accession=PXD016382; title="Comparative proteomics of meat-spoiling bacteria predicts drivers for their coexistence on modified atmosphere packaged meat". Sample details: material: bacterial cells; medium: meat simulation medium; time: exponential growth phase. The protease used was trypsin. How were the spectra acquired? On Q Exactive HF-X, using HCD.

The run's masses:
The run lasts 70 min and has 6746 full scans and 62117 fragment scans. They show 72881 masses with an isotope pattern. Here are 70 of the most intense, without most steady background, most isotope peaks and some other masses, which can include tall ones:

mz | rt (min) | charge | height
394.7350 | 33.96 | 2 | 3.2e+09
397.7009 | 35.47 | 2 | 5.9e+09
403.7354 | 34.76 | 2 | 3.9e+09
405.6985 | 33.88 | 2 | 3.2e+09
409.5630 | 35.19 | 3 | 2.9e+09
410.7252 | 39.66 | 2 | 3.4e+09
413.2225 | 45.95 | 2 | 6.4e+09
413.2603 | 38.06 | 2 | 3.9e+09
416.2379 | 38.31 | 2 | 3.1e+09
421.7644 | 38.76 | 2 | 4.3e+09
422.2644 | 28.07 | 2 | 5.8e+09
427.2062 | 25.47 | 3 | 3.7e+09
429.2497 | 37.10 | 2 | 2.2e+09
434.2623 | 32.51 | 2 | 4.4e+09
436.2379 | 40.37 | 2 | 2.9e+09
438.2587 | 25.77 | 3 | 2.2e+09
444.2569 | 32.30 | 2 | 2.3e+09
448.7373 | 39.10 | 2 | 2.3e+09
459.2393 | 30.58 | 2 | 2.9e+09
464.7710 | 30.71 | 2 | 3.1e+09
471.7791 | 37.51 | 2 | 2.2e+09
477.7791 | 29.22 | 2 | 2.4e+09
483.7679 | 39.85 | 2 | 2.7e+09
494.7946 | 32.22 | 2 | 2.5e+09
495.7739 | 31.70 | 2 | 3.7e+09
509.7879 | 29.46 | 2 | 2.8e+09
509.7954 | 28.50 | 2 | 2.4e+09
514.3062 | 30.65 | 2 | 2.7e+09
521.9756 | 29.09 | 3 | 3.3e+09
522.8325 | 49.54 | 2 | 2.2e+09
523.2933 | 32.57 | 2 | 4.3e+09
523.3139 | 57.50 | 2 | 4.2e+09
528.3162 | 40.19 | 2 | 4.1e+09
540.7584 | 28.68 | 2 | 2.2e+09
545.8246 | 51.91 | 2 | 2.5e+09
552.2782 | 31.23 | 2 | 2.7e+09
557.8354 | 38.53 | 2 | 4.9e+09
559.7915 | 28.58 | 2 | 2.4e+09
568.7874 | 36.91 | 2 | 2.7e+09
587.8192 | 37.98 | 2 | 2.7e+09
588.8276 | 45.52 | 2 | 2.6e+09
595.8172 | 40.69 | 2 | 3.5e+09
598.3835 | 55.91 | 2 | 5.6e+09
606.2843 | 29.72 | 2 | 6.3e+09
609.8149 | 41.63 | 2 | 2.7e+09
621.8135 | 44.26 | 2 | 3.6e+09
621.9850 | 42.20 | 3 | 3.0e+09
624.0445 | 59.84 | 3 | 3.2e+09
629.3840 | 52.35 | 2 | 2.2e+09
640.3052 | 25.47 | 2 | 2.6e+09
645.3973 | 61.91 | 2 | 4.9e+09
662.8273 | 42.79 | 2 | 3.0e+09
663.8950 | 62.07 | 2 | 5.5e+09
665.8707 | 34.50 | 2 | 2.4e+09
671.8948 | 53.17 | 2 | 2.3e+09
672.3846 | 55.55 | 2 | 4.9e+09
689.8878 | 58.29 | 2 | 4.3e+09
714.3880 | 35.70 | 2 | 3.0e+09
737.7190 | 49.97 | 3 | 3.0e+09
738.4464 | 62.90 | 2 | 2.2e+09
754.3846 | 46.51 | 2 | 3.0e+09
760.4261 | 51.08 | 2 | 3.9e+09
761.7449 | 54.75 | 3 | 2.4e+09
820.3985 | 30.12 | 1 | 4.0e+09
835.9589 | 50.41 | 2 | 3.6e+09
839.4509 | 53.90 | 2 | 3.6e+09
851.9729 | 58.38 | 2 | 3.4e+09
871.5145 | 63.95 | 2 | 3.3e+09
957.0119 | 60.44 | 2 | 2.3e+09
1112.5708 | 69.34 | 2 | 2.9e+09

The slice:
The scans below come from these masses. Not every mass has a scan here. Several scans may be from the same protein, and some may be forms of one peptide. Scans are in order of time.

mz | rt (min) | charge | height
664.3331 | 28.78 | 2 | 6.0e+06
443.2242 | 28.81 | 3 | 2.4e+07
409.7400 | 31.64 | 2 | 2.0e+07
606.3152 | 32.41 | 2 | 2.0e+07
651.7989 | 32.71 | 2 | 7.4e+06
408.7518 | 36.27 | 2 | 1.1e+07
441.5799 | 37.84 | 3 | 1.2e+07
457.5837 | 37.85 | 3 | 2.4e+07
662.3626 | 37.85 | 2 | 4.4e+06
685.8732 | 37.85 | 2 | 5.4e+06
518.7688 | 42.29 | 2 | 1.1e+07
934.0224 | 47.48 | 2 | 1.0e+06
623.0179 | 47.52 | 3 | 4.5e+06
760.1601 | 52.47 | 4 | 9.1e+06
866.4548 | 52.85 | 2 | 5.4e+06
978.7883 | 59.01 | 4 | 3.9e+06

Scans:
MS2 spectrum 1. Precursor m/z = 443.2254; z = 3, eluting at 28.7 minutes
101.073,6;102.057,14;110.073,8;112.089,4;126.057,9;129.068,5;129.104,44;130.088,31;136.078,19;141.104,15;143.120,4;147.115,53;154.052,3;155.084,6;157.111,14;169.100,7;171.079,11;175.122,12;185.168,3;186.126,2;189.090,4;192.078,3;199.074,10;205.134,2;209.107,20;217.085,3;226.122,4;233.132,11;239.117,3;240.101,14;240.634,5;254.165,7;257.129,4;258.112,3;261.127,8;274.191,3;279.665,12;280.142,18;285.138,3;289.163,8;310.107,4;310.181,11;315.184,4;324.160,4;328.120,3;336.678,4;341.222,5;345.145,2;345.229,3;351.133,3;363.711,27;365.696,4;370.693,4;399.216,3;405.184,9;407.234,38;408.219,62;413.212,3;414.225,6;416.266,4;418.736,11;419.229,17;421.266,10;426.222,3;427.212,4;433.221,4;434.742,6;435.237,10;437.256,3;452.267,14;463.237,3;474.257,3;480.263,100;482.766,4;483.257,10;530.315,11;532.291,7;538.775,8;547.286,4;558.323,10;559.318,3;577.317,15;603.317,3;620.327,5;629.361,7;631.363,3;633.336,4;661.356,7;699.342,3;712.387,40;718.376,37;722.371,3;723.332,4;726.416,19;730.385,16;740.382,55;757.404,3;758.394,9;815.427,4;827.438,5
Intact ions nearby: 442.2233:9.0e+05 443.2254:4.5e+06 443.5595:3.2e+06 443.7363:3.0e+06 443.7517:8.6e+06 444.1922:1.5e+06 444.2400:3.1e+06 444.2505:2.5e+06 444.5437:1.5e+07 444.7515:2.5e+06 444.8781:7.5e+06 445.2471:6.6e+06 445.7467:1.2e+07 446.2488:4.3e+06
Plausible peptides:
* ESEQQPAHFVR | 0.99
From: Cd(2+)-exporting ATPase (cadA, A0A7Z8CZW0)
Peaks accounted for: 101.073: immonium Q, 102.057: a1, 110.073: immonium H, 112.089: immonium R-NH3, 157.111: y1-H2O, 175.122: y1, 189.090: a2, 199.074: b2-H2O, 217.085: b2, 274.191: y2, 279.665: y4(2+), 315.184: y5(2+), 328.120: b3-H2O, 363.711: y6(2+), 419.229: y7-NH3(2+), 421.266: y3, 483.257: y8-NH3(2+), 547.286: y9-H2O(2+), 558.323: y4, 629.361: y5, 726.416: y6

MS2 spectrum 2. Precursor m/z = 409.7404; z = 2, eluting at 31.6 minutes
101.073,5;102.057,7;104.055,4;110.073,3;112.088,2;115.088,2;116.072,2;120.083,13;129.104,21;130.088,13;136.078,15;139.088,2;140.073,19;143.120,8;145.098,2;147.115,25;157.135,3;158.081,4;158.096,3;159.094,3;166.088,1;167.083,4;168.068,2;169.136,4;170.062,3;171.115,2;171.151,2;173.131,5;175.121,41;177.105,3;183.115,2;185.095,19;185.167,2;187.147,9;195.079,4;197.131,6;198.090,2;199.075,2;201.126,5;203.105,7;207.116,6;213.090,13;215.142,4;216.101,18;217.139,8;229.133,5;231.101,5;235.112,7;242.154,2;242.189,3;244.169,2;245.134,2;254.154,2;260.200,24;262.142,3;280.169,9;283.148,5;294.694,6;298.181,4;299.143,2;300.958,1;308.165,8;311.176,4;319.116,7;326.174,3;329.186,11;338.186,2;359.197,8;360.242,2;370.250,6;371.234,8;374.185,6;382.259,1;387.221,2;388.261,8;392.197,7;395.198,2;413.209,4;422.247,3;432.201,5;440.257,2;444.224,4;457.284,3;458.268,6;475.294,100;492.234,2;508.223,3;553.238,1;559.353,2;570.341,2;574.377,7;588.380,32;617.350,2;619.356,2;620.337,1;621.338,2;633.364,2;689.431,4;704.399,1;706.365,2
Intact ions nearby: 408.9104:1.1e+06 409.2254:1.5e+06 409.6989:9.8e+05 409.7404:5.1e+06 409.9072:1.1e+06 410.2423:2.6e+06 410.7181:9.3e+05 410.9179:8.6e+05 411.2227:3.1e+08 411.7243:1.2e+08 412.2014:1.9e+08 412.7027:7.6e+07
Plausible peptides:
* ETISQLK | 0.98
From: Cd(2+)-exporting ATPase (cadA, A0A7Z8CZW0)
Peaks accounted for: 101.073: immonium Q, 102.057: a1, 129.104: y1-H2O, 130.088: y1-NH3, 147.115: y1, 203.105: a2, 213.090: b2-H2O, 231.101: b2, 242.189: y2-H2O, 260.200: y2, 294.694: y5(2+), 311.176: ISQ-H2O internal, 326.174: b3-H2O, 329.186: ISQ internal, 370.250: y3-H2O, 371.234: y3-NH3, 388.261: y3, 413.209: b4-H2O, 457.284: y4-H2O, 458.268: y4-NH3, 475.294: y4, 588.380: y5, 689.431: y6

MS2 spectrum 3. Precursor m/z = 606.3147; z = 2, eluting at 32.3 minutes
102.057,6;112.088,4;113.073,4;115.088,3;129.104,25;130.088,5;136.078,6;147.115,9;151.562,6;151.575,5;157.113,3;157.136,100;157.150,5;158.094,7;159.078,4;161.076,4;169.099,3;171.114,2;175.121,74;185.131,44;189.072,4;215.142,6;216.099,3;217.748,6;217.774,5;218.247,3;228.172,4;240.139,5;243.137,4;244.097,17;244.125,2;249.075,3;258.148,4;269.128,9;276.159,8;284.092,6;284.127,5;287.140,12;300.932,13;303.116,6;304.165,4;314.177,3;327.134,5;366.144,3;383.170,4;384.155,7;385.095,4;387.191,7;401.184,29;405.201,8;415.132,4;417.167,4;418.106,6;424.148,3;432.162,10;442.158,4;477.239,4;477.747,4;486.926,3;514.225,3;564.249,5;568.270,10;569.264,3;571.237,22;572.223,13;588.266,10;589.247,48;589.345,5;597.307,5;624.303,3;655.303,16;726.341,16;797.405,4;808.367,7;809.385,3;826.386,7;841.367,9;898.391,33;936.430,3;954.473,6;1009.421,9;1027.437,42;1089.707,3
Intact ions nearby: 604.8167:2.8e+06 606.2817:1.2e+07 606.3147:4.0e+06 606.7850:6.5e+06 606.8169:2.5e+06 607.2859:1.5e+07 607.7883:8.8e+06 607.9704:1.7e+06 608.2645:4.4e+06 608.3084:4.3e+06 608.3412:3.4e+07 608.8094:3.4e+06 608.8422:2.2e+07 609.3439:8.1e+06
Plausible peptides: not identified

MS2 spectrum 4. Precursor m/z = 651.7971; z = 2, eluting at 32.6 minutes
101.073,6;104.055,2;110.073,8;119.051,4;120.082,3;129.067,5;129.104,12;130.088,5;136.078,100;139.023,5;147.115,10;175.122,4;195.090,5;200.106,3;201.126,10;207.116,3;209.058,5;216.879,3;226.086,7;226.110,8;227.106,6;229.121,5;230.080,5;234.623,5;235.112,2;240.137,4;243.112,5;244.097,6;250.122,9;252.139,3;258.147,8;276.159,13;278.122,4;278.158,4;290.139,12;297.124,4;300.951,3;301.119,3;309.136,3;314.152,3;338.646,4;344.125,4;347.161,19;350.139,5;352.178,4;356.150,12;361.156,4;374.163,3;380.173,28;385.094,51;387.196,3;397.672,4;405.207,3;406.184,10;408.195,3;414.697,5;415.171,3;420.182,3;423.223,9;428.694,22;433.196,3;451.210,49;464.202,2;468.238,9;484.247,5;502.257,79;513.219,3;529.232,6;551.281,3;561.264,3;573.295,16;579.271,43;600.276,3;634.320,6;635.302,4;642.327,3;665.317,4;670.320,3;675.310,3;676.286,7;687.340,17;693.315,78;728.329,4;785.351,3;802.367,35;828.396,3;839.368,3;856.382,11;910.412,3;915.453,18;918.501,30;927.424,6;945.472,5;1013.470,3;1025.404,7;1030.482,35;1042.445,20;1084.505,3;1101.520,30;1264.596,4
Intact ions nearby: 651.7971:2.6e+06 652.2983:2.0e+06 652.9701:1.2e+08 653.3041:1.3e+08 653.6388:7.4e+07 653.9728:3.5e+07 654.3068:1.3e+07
Plausible peptides: no reliable match

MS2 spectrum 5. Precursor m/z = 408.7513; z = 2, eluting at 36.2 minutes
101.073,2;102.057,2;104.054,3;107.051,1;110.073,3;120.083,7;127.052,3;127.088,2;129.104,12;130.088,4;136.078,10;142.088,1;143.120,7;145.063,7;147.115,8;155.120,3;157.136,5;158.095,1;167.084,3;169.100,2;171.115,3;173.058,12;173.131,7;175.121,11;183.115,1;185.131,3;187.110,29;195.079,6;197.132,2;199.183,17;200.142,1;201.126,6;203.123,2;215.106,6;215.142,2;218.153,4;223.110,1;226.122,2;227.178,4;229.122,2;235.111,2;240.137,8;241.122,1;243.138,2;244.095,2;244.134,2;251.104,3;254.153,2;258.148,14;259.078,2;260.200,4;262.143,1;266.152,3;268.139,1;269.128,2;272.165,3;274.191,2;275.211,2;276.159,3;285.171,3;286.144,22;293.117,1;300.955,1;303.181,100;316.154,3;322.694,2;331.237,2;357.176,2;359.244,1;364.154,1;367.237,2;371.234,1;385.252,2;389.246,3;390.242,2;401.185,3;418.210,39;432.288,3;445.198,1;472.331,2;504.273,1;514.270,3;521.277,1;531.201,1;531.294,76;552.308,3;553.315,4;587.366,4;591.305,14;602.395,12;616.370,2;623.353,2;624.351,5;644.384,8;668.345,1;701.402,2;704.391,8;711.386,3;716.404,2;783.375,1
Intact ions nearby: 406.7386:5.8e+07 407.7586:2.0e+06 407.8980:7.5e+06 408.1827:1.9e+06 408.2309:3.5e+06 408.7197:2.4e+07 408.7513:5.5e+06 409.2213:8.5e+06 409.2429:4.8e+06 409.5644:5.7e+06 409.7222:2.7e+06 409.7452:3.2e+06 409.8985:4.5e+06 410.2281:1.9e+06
Plausible peptides:
* DVAVTIAK | 0.90
From: Cd(2+)-exporting ATPase (cadA, A0A7Z8CZW0)
Peaks accounted for: 129.104: y1-H2O, 130.088: y1-NH3, 147.115: y1, 187.110: a2, 200.142: y2-H2O, 201.126: y2-NH3, 215.106: b2, 218.153: y2, 258.148: a3, 286.144: b3, 331.237: y3, 432.288: y4, 602.395: y6
Probably co-isolated: DGLLDQR, 2+, precursor 408.72. Ions: 173.058: b2, 175.121: y1, 303.181: y2, 418.210: y3, 531.294: y4, 644.384: y5, 701.402: y6

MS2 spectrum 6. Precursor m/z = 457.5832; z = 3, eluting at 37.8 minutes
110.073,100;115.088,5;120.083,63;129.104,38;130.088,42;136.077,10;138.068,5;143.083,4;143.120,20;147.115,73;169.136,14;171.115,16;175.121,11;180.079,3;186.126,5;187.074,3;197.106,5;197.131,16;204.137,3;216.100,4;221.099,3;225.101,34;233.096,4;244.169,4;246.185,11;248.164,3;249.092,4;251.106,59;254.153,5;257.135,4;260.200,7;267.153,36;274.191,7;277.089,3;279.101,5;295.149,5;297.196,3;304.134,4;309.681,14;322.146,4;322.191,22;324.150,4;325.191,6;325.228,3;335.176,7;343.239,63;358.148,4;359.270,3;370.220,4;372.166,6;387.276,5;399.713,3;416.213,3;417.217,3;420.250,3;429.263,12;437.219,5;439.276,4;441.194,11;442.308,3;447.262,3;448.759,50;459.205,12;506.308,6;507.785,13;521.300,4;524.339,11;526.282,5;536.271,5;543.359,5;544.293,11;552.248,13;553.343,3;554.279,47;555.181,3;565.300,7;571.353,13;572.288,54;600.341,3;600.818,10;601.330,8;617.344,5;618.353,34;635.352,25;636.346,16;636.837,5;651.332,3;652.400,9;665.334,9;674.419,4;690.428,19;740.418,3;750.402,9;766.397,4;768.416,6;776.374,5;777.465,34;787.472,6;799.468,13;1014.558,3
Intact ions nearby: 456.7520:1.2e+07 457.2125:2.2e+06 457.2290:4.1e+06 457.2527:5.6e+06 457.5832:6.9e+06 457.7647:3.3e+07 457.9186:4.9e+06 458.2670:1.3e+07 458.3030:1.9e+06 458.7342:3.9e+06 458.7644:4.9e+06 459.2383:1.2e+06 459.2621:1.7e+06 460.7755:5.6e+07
Plausible peptides:
* VAADSQFQHIVR | 0.99
From: Cd(2+)-exporting ATPase (cadA, A0A7Z8CZW0)
Peaks accounted for: 110.073: immonium H, 120.083: immonium F, 143.120: a2, 171.115: b2, 175.121: y1, 274.191: y2, 387.276: y3, 507.785: y8(2+), 524.339: y4, 526.282: FQHI internal, 565.300: y9(2+), 600.818: y10(2+), 652.400: y5, 799.468: y6, 1014.558: y8

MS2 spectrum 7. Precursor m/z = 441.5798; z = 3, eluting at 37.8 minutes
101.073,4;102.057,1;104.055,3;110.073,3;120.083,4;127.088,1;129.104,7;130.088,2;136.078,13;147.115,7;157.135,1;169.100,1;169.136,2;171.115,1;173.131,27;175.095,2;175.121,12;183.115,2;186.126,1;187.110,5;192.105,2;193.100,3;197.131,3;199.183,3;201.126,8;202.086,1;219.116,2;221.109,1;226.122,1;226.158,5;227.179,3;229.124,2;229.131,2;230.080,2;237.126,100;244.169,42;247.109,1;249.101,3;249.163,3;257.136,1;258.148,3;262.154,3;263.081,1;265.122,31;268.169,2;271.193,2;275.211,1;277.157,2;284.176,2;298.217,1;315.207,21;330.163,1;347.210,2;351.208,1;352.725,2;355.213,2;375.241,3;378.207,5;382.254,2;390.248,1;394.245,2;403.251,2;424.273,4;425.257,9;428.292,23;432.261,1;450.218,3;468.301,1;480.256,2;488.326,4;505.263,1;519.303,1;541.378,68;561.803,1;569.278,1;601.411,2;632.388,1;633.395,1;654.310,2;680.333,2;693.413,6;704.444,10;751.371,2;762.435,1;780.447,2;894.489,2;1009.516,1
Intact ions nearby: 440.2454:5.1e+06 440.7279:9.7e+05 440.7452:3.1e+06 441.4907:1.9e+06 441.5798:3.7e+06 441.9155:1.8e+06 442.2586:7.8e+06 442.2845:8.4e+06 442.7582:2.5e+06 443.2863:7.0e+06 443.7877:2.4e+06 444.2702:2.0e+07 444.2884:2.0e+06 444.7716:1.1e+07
Plausible peptides:
* SLLDNSPQIAHK | 0.90
From: Cd(2+)-exporting ATPase (cadA, A0A7Z8CZW0)
Peaks accounted for: 101.073: immonium Q, 110.073: immonium H, 129.104: y1-H2O, 130.088: y1-NH3, 147.115: y1, 173.131: a2, 183.115: b2-H2O, 201.126: b2, 284.176: y2, 347.210: y6(2+), 355.213: y3, 468.301: y4, 505.263: y9(2+), 561.803: y10(2+), 693.413: y6, 762.435: y7-H2O, 780.447: y7, 894.489: y8, 1009.516: y9

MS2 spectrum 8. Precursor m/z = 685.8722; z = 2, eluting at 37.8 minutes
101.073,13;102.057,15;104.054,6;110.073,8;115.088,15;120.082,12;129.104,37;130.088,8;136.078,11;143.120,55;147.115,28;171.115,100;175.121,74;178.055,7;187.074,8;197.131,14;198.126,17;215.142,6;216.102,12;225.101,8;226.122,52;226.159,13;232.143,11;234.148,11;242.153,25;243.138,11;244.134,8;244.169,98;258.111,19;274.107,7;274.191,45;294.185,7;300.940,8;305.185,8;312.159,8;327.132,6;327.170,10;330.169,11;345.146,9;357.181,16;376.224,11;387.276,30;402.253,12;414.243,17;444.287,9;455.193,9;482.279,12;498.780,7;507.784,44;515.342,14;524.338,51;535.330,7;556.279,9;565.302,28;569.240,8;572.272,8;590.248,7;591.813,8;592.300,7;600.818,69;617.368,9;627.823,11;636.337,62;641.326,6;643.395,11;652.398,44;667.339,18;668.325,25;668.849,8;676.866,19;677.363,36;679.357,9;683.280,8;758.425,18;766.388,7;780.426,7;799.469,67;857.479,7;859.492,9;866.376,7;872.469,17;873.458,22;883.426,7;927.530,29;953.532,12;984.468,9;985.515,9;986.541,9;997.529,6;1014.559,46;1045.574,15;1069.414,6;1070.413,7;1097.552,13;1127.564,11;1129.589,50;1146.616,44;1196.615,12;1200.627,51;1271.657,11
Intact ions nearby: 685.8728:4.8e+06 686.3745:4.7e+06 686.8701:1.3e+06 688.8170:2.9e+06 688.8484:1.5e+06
Same neutral mass as scan 6, in a different charge state and at about the same time. Shared peaks include scan 6's y3, y4, y5, y6, y8, y8(2+), y9(2+) and y10(2+).
Plausible peptides:
* VAADSQFQHIVR | 0.99
From: Cd(2+)-exporting ATPase (cadA, A0A7Z8CZW0)
Peaks accounted for: 101.073: immonium Q, 110.073: immonium H, 120.082: immonium F, 143.120: a2, 171.115: b2, 175.121: y1, 187.074: AD internal, 216.102: SQ internal, 242.153: b3, 258.111: AAD internal, 274.107: ADS internal, 274.191: y2, 345.146: AADS internal, 357.181: b4, 387.276: y3, 498.780: y8-H2O(2+), 507.784: y8(2+), 524.338: y4, 565.302: y9(2+), 572.272: b6, 591.813: y10-H2O(2+), 592.300: y10-NH3(2+), 600.818: y10(2+), 627.823: y11-NH3(2+), 636.337: y11(2+), 652.398: y5, 676.866: prec-H2O(2+), 677.363: prec-NH3(2+), 799.469: y6, 927.530: y7, 984.468: b9, 997.529: y8-NH3, 1014.559: y8, 1097.552: b10, 1129.589: y9, 1196.615: b11, 1200.627: y10, 1271.657: y11

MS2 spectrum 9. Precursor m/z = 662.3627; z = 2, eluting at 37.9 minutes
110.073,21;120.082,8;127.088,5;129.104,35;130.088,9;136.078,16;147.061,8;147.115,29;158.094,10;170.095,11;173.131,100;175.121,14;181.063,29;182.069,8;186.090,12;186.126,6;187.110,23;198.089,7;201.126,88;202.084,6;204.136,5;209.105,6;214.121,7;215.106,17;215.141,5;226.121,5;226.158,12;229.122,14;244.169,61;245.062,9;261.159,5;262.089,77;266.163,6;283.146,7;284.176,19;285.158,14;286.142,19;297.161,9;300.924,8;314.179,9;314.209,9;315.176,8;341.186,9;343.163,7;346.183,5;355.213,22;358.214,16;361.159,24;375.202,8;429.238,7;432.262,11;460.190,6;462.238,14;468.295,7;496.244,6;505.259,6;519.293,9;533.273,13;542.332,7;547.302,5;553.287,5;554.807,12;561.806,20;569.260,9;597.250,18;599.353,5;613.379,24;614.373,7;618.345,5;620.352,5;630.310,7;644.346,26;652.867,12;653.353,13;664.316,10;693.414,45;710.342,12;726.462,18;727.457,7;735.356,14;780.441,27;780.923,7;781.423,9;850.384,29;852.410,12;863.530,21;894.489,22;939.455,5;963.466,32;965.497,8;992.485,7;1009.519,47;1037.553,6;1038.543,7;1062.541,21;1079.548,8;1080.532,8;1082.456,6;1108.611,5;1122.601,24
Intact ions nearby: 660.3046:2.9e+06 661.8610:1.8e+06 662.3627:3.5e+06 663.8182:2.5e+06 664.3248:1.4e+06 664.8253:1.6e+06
Plausible peptides:
* SLLDNSPQIAHK picked at isotope +1 | 0.90
From: Cd(2+)-exporting ATPase (cadA, A0A7Z8CZW0)
Peaks accounted for: 110.073: immonium H, 129.104: y1-H2O, 130.088: y1-NH3, 147.115: y1, 173.131: a2, 201.126: b2, 266.163: y2-H2O, 284.176: y2, 314.209: b3, 343.163: LDN internal, 355.213: y3, 429.238: b4, 468.295: y4, 496.244: y9-H2O(2+), 505.259: y9(2+), 547.302: PQIAH internal, 553.287: y10-NH3(2+), 561.806: y10(2+), 618.345: y11(2+), 630.310: b6, 652.867: prec-H2O(2+), 653.353: prec-NH3(2+), 693.414: y6, 710.342: b7-NH3, 780.441: y7, 894.489: y8, 992.485: y9-NH3, 1009.519: y9, 1122.601: y10

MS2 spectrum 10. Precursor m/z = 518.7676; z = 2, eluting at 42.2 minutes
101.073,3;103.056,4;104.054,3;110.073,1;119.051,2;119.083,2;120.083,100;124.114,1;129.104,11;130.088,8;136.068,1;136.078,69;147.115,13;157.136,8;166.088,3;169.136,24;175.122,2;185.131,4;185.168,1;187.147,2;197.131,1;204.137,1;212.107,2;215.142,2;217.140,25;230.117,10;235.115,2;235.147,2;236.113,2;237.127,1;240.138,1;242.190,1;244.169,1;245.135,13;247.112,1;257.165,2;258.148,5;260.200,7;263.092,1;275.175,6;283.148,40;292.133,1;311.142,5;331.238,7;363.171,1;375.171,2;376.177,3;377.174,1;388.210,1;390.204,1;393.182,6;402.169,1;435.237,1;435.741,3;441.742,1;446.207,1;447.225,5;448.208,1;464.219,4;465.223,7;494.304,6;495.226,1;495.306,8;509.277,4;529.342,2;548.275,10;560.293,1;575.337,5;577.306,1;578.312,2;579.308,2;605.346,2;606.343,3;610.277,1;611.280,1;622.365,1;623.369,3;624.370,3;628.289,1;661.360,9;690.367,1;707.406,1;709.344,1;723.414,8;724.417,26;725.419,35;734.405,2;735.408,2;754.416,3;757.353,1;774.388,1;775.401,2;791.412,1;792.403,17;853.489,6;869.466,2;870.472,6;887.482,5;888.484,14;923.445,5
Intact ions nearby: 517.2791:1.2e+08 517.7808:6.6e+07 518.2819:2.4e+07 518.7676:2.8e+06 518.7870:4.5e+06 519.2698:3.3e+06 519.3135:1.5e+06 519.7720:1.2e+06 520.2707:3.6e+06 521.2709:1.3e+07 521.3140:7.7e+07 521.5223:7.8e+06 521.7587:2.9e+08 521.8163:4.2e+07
Plausible peptides:
* LMMLTGDQK | 0.99
From: Cd(2+)-exporting ATPase (cadA, A0A7Z8CZW0)
Peaks accounted for: 101.073: immonium Q, 104.054: immonium M, 129.104: y1-H2O, 130.088: y1-NH3, 147.115: y1, 217.140: a2, 245.135: b2, 257.165: y2-H2O, 258.148: y2-NH3, 275.175: y2, 376.177: b3, 390.204: y3, 447.225: y4, 548.275: y5, 661.360: y6, 774.388: y7-H2O, 792.403: y7, 923.445: y8
Probably co-isolated: FYTQYALK, 2+, precursor 517.28. Ions: 260.200: y2, 311.142: b2, 331.238: y3, 494.304: y4, 622.365: y5, 723.414: y6

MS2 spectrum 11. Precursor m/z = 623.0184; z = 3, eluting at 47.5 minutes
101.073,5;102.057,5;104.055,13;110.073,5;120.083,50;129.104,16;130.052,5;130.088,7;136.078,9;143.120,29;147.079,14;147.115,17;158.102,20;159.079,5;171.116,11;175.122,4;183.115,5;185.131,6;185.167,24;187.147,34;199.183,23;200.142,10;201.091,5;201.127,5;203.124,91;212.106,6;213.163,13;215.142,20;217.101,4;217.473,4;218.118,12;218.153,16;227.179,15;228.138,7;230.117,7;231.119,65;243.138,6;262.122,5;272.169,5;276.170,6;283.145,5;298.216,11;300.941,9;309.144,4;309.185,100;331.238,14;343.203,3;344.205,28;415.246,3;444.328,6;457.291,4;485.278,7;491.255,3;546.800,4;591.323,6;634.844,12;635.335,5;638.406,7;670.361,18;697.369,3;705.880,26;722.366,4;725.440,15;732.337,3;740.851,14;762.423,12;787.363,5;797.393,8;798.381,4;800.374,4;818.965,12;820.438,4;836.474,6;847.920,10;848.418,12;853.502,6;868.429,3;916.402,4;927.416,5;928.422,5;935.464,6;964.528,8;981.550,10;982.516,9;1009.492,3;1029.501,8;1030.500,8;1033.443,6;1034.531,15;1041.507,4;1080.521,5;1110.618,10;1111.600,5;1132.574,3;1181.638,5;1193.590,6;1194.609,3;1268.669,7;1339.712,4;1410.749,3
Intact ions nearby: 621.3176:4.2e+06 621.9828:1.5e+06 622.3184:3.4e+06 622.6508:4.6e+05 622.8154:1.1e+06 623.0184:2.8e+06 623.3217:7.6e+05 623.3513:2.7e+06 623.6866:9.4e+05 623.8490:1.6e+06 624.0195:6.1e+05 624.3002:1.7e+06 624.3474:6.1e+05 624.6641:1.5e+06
Plausible peptides:
* MVLLAASAEQQSGHILAK | 0.99
From: Cd(2+)-exporting ATPase (cadA, A0A7Z8CZW0)
Peaks accounted for: 101.073: immonium Q, 102.057: immonium E, 104.055: immonium M, 110.073: immonium H, 129.104: y1-H2O, 130.088: y1-NH3, 147.115: y1, 200.142: y2-H2O, 201.127: y2-NH3, 203.124: a2, 212.106: AAS-H2O internal, 218.153: y2, 230.117: AAS internal, 231.119: b2, 298.216: LLA internal, 331.238: y3, 343.203: LAAS internal, 344.205: b3, 444.328: y4, 457.291: b4, 546.800: y10-H2O(2+), 591.323: y11(2+), 634.844: y12(2+), 638.406: y6, 670.361: y13(2+), 697.369: y14-NH3(2+), 705.880: y14(2+), 725.440: y7, 762.423: y15(2+), 818.965: y16(2+), 836.474: y8-NH3, 853.502: y8, 964.528: y9-NH3, 981.550: y9, 1181.638: y11, 1268.669: y12, 1339.712: y13, 1410.749: y14

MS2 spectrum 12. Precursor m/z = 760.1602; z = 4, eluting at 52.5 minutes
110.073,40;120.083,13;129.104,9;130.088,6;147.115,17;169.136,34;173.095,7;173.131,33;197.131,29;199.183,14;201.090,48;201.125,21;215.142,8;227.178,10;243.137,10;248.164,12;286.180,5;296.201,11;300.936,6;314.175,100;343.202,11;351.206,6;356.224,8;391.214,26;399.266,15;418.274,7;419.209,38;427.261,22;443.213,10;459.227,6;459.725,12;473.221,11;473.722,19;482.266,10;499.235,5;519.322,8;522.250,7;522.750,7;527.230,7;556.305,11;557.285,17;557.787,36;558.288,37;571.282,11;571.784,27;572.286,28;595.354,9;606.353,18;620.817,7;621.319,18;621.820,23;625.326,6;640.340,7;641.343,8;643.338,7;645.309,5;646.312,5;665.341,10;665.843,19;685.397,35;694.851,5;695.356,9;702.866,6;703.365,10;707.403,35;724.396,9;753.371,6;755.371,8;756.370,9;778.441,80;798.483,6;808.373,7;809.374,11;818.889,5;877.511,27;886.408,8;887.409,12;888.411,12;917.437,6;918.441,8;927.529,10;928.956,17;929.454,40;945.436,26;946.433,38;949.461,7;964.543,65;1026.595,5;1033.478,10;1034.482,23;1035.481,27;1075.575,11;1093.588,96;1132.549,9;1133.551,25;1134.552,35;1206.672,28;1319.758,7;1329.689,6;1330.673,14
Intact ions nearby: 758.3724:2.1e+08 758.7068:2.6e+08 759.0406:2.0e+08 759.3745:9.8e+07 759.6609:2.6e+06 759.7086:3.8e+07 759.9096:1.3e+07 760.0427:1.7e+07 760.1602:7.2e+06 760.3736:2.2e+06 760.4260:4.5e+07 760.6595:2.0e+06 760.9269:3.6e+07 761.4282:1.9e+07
Plausible peptides:
* SLLDNSPQIAHKYEGDQLVELPVENVK picked at isotope +2 | 0.35
* SLLDN[Deamidated]SPQIAHKYEGDQLVELPVENVK picked at isotope +1 | 0.15
Either deamidation, or the instrument picked a heavier isotope.
From: Cd(2+)-exporting ATPase (cadA, A0A7Z8CZW0), if the peptide is right
Fragments explained for the leading candidate: 110.073: immonium H, 129.104: y1-H2O, 130.088: y1-NH3, 147.115: y1, 173.131: a2, 201.125: b2, 296.201: b3-H2O, 343.202: y6(2+), 685.397: y6, 798.483: y7, 927.529: y8, 1026.595: y9, 1329.689: b24-H2O(2+)

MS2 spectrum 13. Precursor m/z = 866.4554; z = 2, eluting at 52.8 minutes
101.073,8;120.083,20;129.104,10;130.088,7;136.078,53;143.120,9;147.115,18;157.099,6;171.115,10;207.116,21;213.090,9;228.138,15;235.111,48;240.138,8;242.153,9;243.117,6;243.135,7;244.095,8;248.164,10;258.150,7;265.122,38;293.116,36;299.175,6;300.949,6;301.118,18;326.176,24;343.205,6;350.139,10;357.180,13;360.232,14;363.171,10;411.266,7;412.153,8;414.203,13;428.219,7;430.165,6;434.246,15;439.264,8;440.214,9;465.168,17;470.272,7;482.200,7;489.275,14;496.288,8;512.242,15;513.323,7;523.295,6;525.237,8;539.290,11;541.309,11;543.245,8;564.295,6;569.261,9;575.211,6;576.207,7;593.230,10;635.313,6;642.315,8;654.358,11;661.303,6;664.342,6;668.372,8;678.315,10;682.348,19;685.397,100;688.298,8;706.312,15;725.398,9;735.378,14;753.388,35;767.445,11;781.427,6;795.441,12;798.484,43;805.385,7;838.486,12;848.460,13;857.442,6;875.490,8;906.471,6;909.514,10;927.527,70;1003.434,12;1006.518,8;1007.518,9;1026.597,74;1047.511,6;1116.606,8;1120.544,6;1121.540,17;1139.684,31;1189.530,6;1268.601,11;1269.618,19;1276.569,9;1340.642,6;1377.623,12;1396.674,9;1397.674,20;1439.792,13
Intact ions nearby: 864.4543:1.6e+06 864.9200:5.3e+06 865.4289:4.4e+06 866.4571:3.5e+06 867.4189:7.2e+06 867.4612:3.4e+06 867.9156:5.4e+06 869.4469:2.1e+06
Plausible peptides:
* YEGDQLVELPVENVK | 0.99
From: Cd(2+)-exporting ATPase (cadA, A0A7Z8CZW0)
Peaks accounted for: 101.073: immonium Q, 129.104: y1-H2O, 130.088: y1-NH3, 136.078: immonium Y, 147.115: y1, 242.153: QL internal, 243.135: EL internal, 244.095: DQ internal, 265.122: a2, 293.116: b2, 301.118: GDQ internal, 326.176: PVE internal, 343.205: y3-NH3, 350.139: b3, 357.180: DQL internal, 360.232: y3, 414.203: GDQL internal, 430.165: EGDQ internal, 439.264: VELP internal, 465.168: b4, 489.275: y4, 539.290: PVENV internal, 575.211: b5-H2O, 576.207: b5-NH3, 593.230: b5, 668.372: y6-NH3, 678.315: a6, 685.397: y6, 688.298: b6-H2O, 706.312: b6, 798.484: y7, 805.385: b7, 857.442: prec-H2O(2+), 909.514: y8-H2O, 927.527: y8, 1026.597: y9, 1047.511: b9, 1139.684: y10, 1439.792: y13
Probably co-isolated: GISVTSSVMQFDYDGK, 2+, precursor 867.42. Ions: 171.115: b2, 258.150: b3, 1003.434: y8, 1189.530: y10, 1276.569: y11, 1377.623: y12

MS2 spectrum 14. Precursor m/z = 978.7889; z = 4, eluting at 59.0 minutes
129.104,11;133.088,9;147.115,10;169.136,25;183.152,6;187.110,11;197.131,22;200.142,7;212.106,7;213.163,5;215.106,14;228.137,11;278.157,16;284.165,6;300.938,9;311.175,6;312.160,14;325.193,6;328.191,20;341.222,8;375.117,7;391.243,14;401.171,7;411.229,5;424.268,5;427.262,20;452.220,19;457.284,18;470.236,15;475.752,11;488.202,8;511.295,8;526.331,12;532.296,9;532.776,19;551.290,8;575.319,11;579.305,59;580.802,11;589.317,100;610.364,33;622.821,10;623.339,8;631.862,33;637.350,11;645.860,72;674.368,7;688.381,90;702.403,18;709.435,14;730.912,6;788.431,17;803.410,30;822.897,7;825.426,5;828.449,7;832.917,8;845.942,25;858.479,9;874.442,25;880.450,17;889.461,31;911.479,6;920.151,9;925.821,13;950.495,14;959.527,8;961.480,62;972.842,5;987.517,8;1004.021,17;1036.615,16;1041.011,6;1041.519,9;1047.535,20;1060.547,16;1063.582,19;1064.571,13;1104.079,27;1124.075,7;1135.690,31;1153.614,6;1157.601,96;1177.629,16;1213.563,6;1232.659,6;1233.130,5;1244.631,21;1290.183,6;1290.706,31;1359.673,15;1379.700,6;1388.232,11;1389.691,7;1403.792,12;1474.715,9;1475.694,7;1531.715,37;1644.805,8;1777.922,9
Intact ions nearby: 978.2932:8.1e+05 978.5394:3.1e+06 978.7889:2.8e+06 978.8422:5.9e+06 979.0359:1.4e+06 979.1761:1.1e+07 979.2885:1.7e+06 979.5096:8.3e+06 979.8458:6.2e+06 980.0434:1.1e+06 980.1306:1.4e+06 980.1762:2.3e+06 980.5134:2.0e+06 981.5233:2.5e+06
Plausible peptides:
* DVLVVKPGEVVPVDGTVLSGQSLFDEASLTGESKPVNK picked at isotope +2 | 0.90
From: Cd(2+)-exporting ATPase (cadA, A0A7Z8CZW0)
Peaks accounted for: 129.104: y1-H2O, 147.115: y1, 187.110: a2, 215.106: b2, 328.191: b3, 427.262: b4, 457.284: y4, 526.331: b5, 858.479: y8, 911.479: y17(2+), 925.821: y27(3+), 959.527: y9, 1004.021: y19(2+), 1036.615: b10, 1047.535: y20(2+), 1104.079: y21(2+), 1135.690: b11, 1153.614: y22(2+), 1232.659: y24(2+), 1379.700: y27-NH3(2+), 1388.232: y27(2+)

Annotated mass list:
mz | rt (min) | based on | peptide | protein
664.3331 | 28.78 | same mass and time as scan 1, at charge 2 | ESEQQPAHFVR | cadA
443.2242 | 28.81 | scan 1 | ESEQQPAHFVR | cadA
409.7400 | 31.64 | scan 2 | ETISQLK | cadA
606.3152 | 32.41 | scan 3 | unknown | -
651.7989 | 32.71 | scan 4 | unknown | -
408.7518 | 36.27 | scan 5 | DVAVTIAK | cadA
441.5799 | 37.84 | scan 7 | SLLDNSPQIAHK | cadA
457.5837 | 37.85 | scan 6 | VAADSQFQHIVR | cadA
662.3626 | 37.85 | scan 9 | SLLDNSPQIAHK picked at isotope +1 | cadA
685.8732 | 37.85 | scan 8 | VAADSQFQHIVR | cadA
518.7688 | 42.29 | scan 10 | LMMLTGDQK | cadA
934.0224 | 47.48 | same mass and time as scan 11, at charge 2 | MVLLAASAEQQSGHILAK | cadA
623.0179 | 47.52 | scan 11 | MVLLAASAEQQSGHILAK | cadA
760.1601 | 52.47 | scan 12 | SLLDNSPQIAHKYEGDQLVELPVENVK picked at isotope +2 (only a guess) | cadA, if the peptide is right
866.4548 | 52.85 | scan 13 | YEGDQLVELPVENVK | cadA
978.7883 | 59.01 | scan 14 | DVLVVKPGEVVPVDGTVLSGQSLFDEASLTGESKPVNK picked at isotope +2 | cadA

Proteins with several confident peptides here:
- Scans 1, 2, 5, 6, 7, 8, 9, 10, 11, 13 and 14: 9 peptides of Cd(2+)-exporting ATPase (cadA, A0A7Z8CZW0). These scans cover residues 107-133, 136-173, 197-208, 212-222, 330-347, 427-433 and 440-456 of its 602 residues. Scan 12 may belong here too.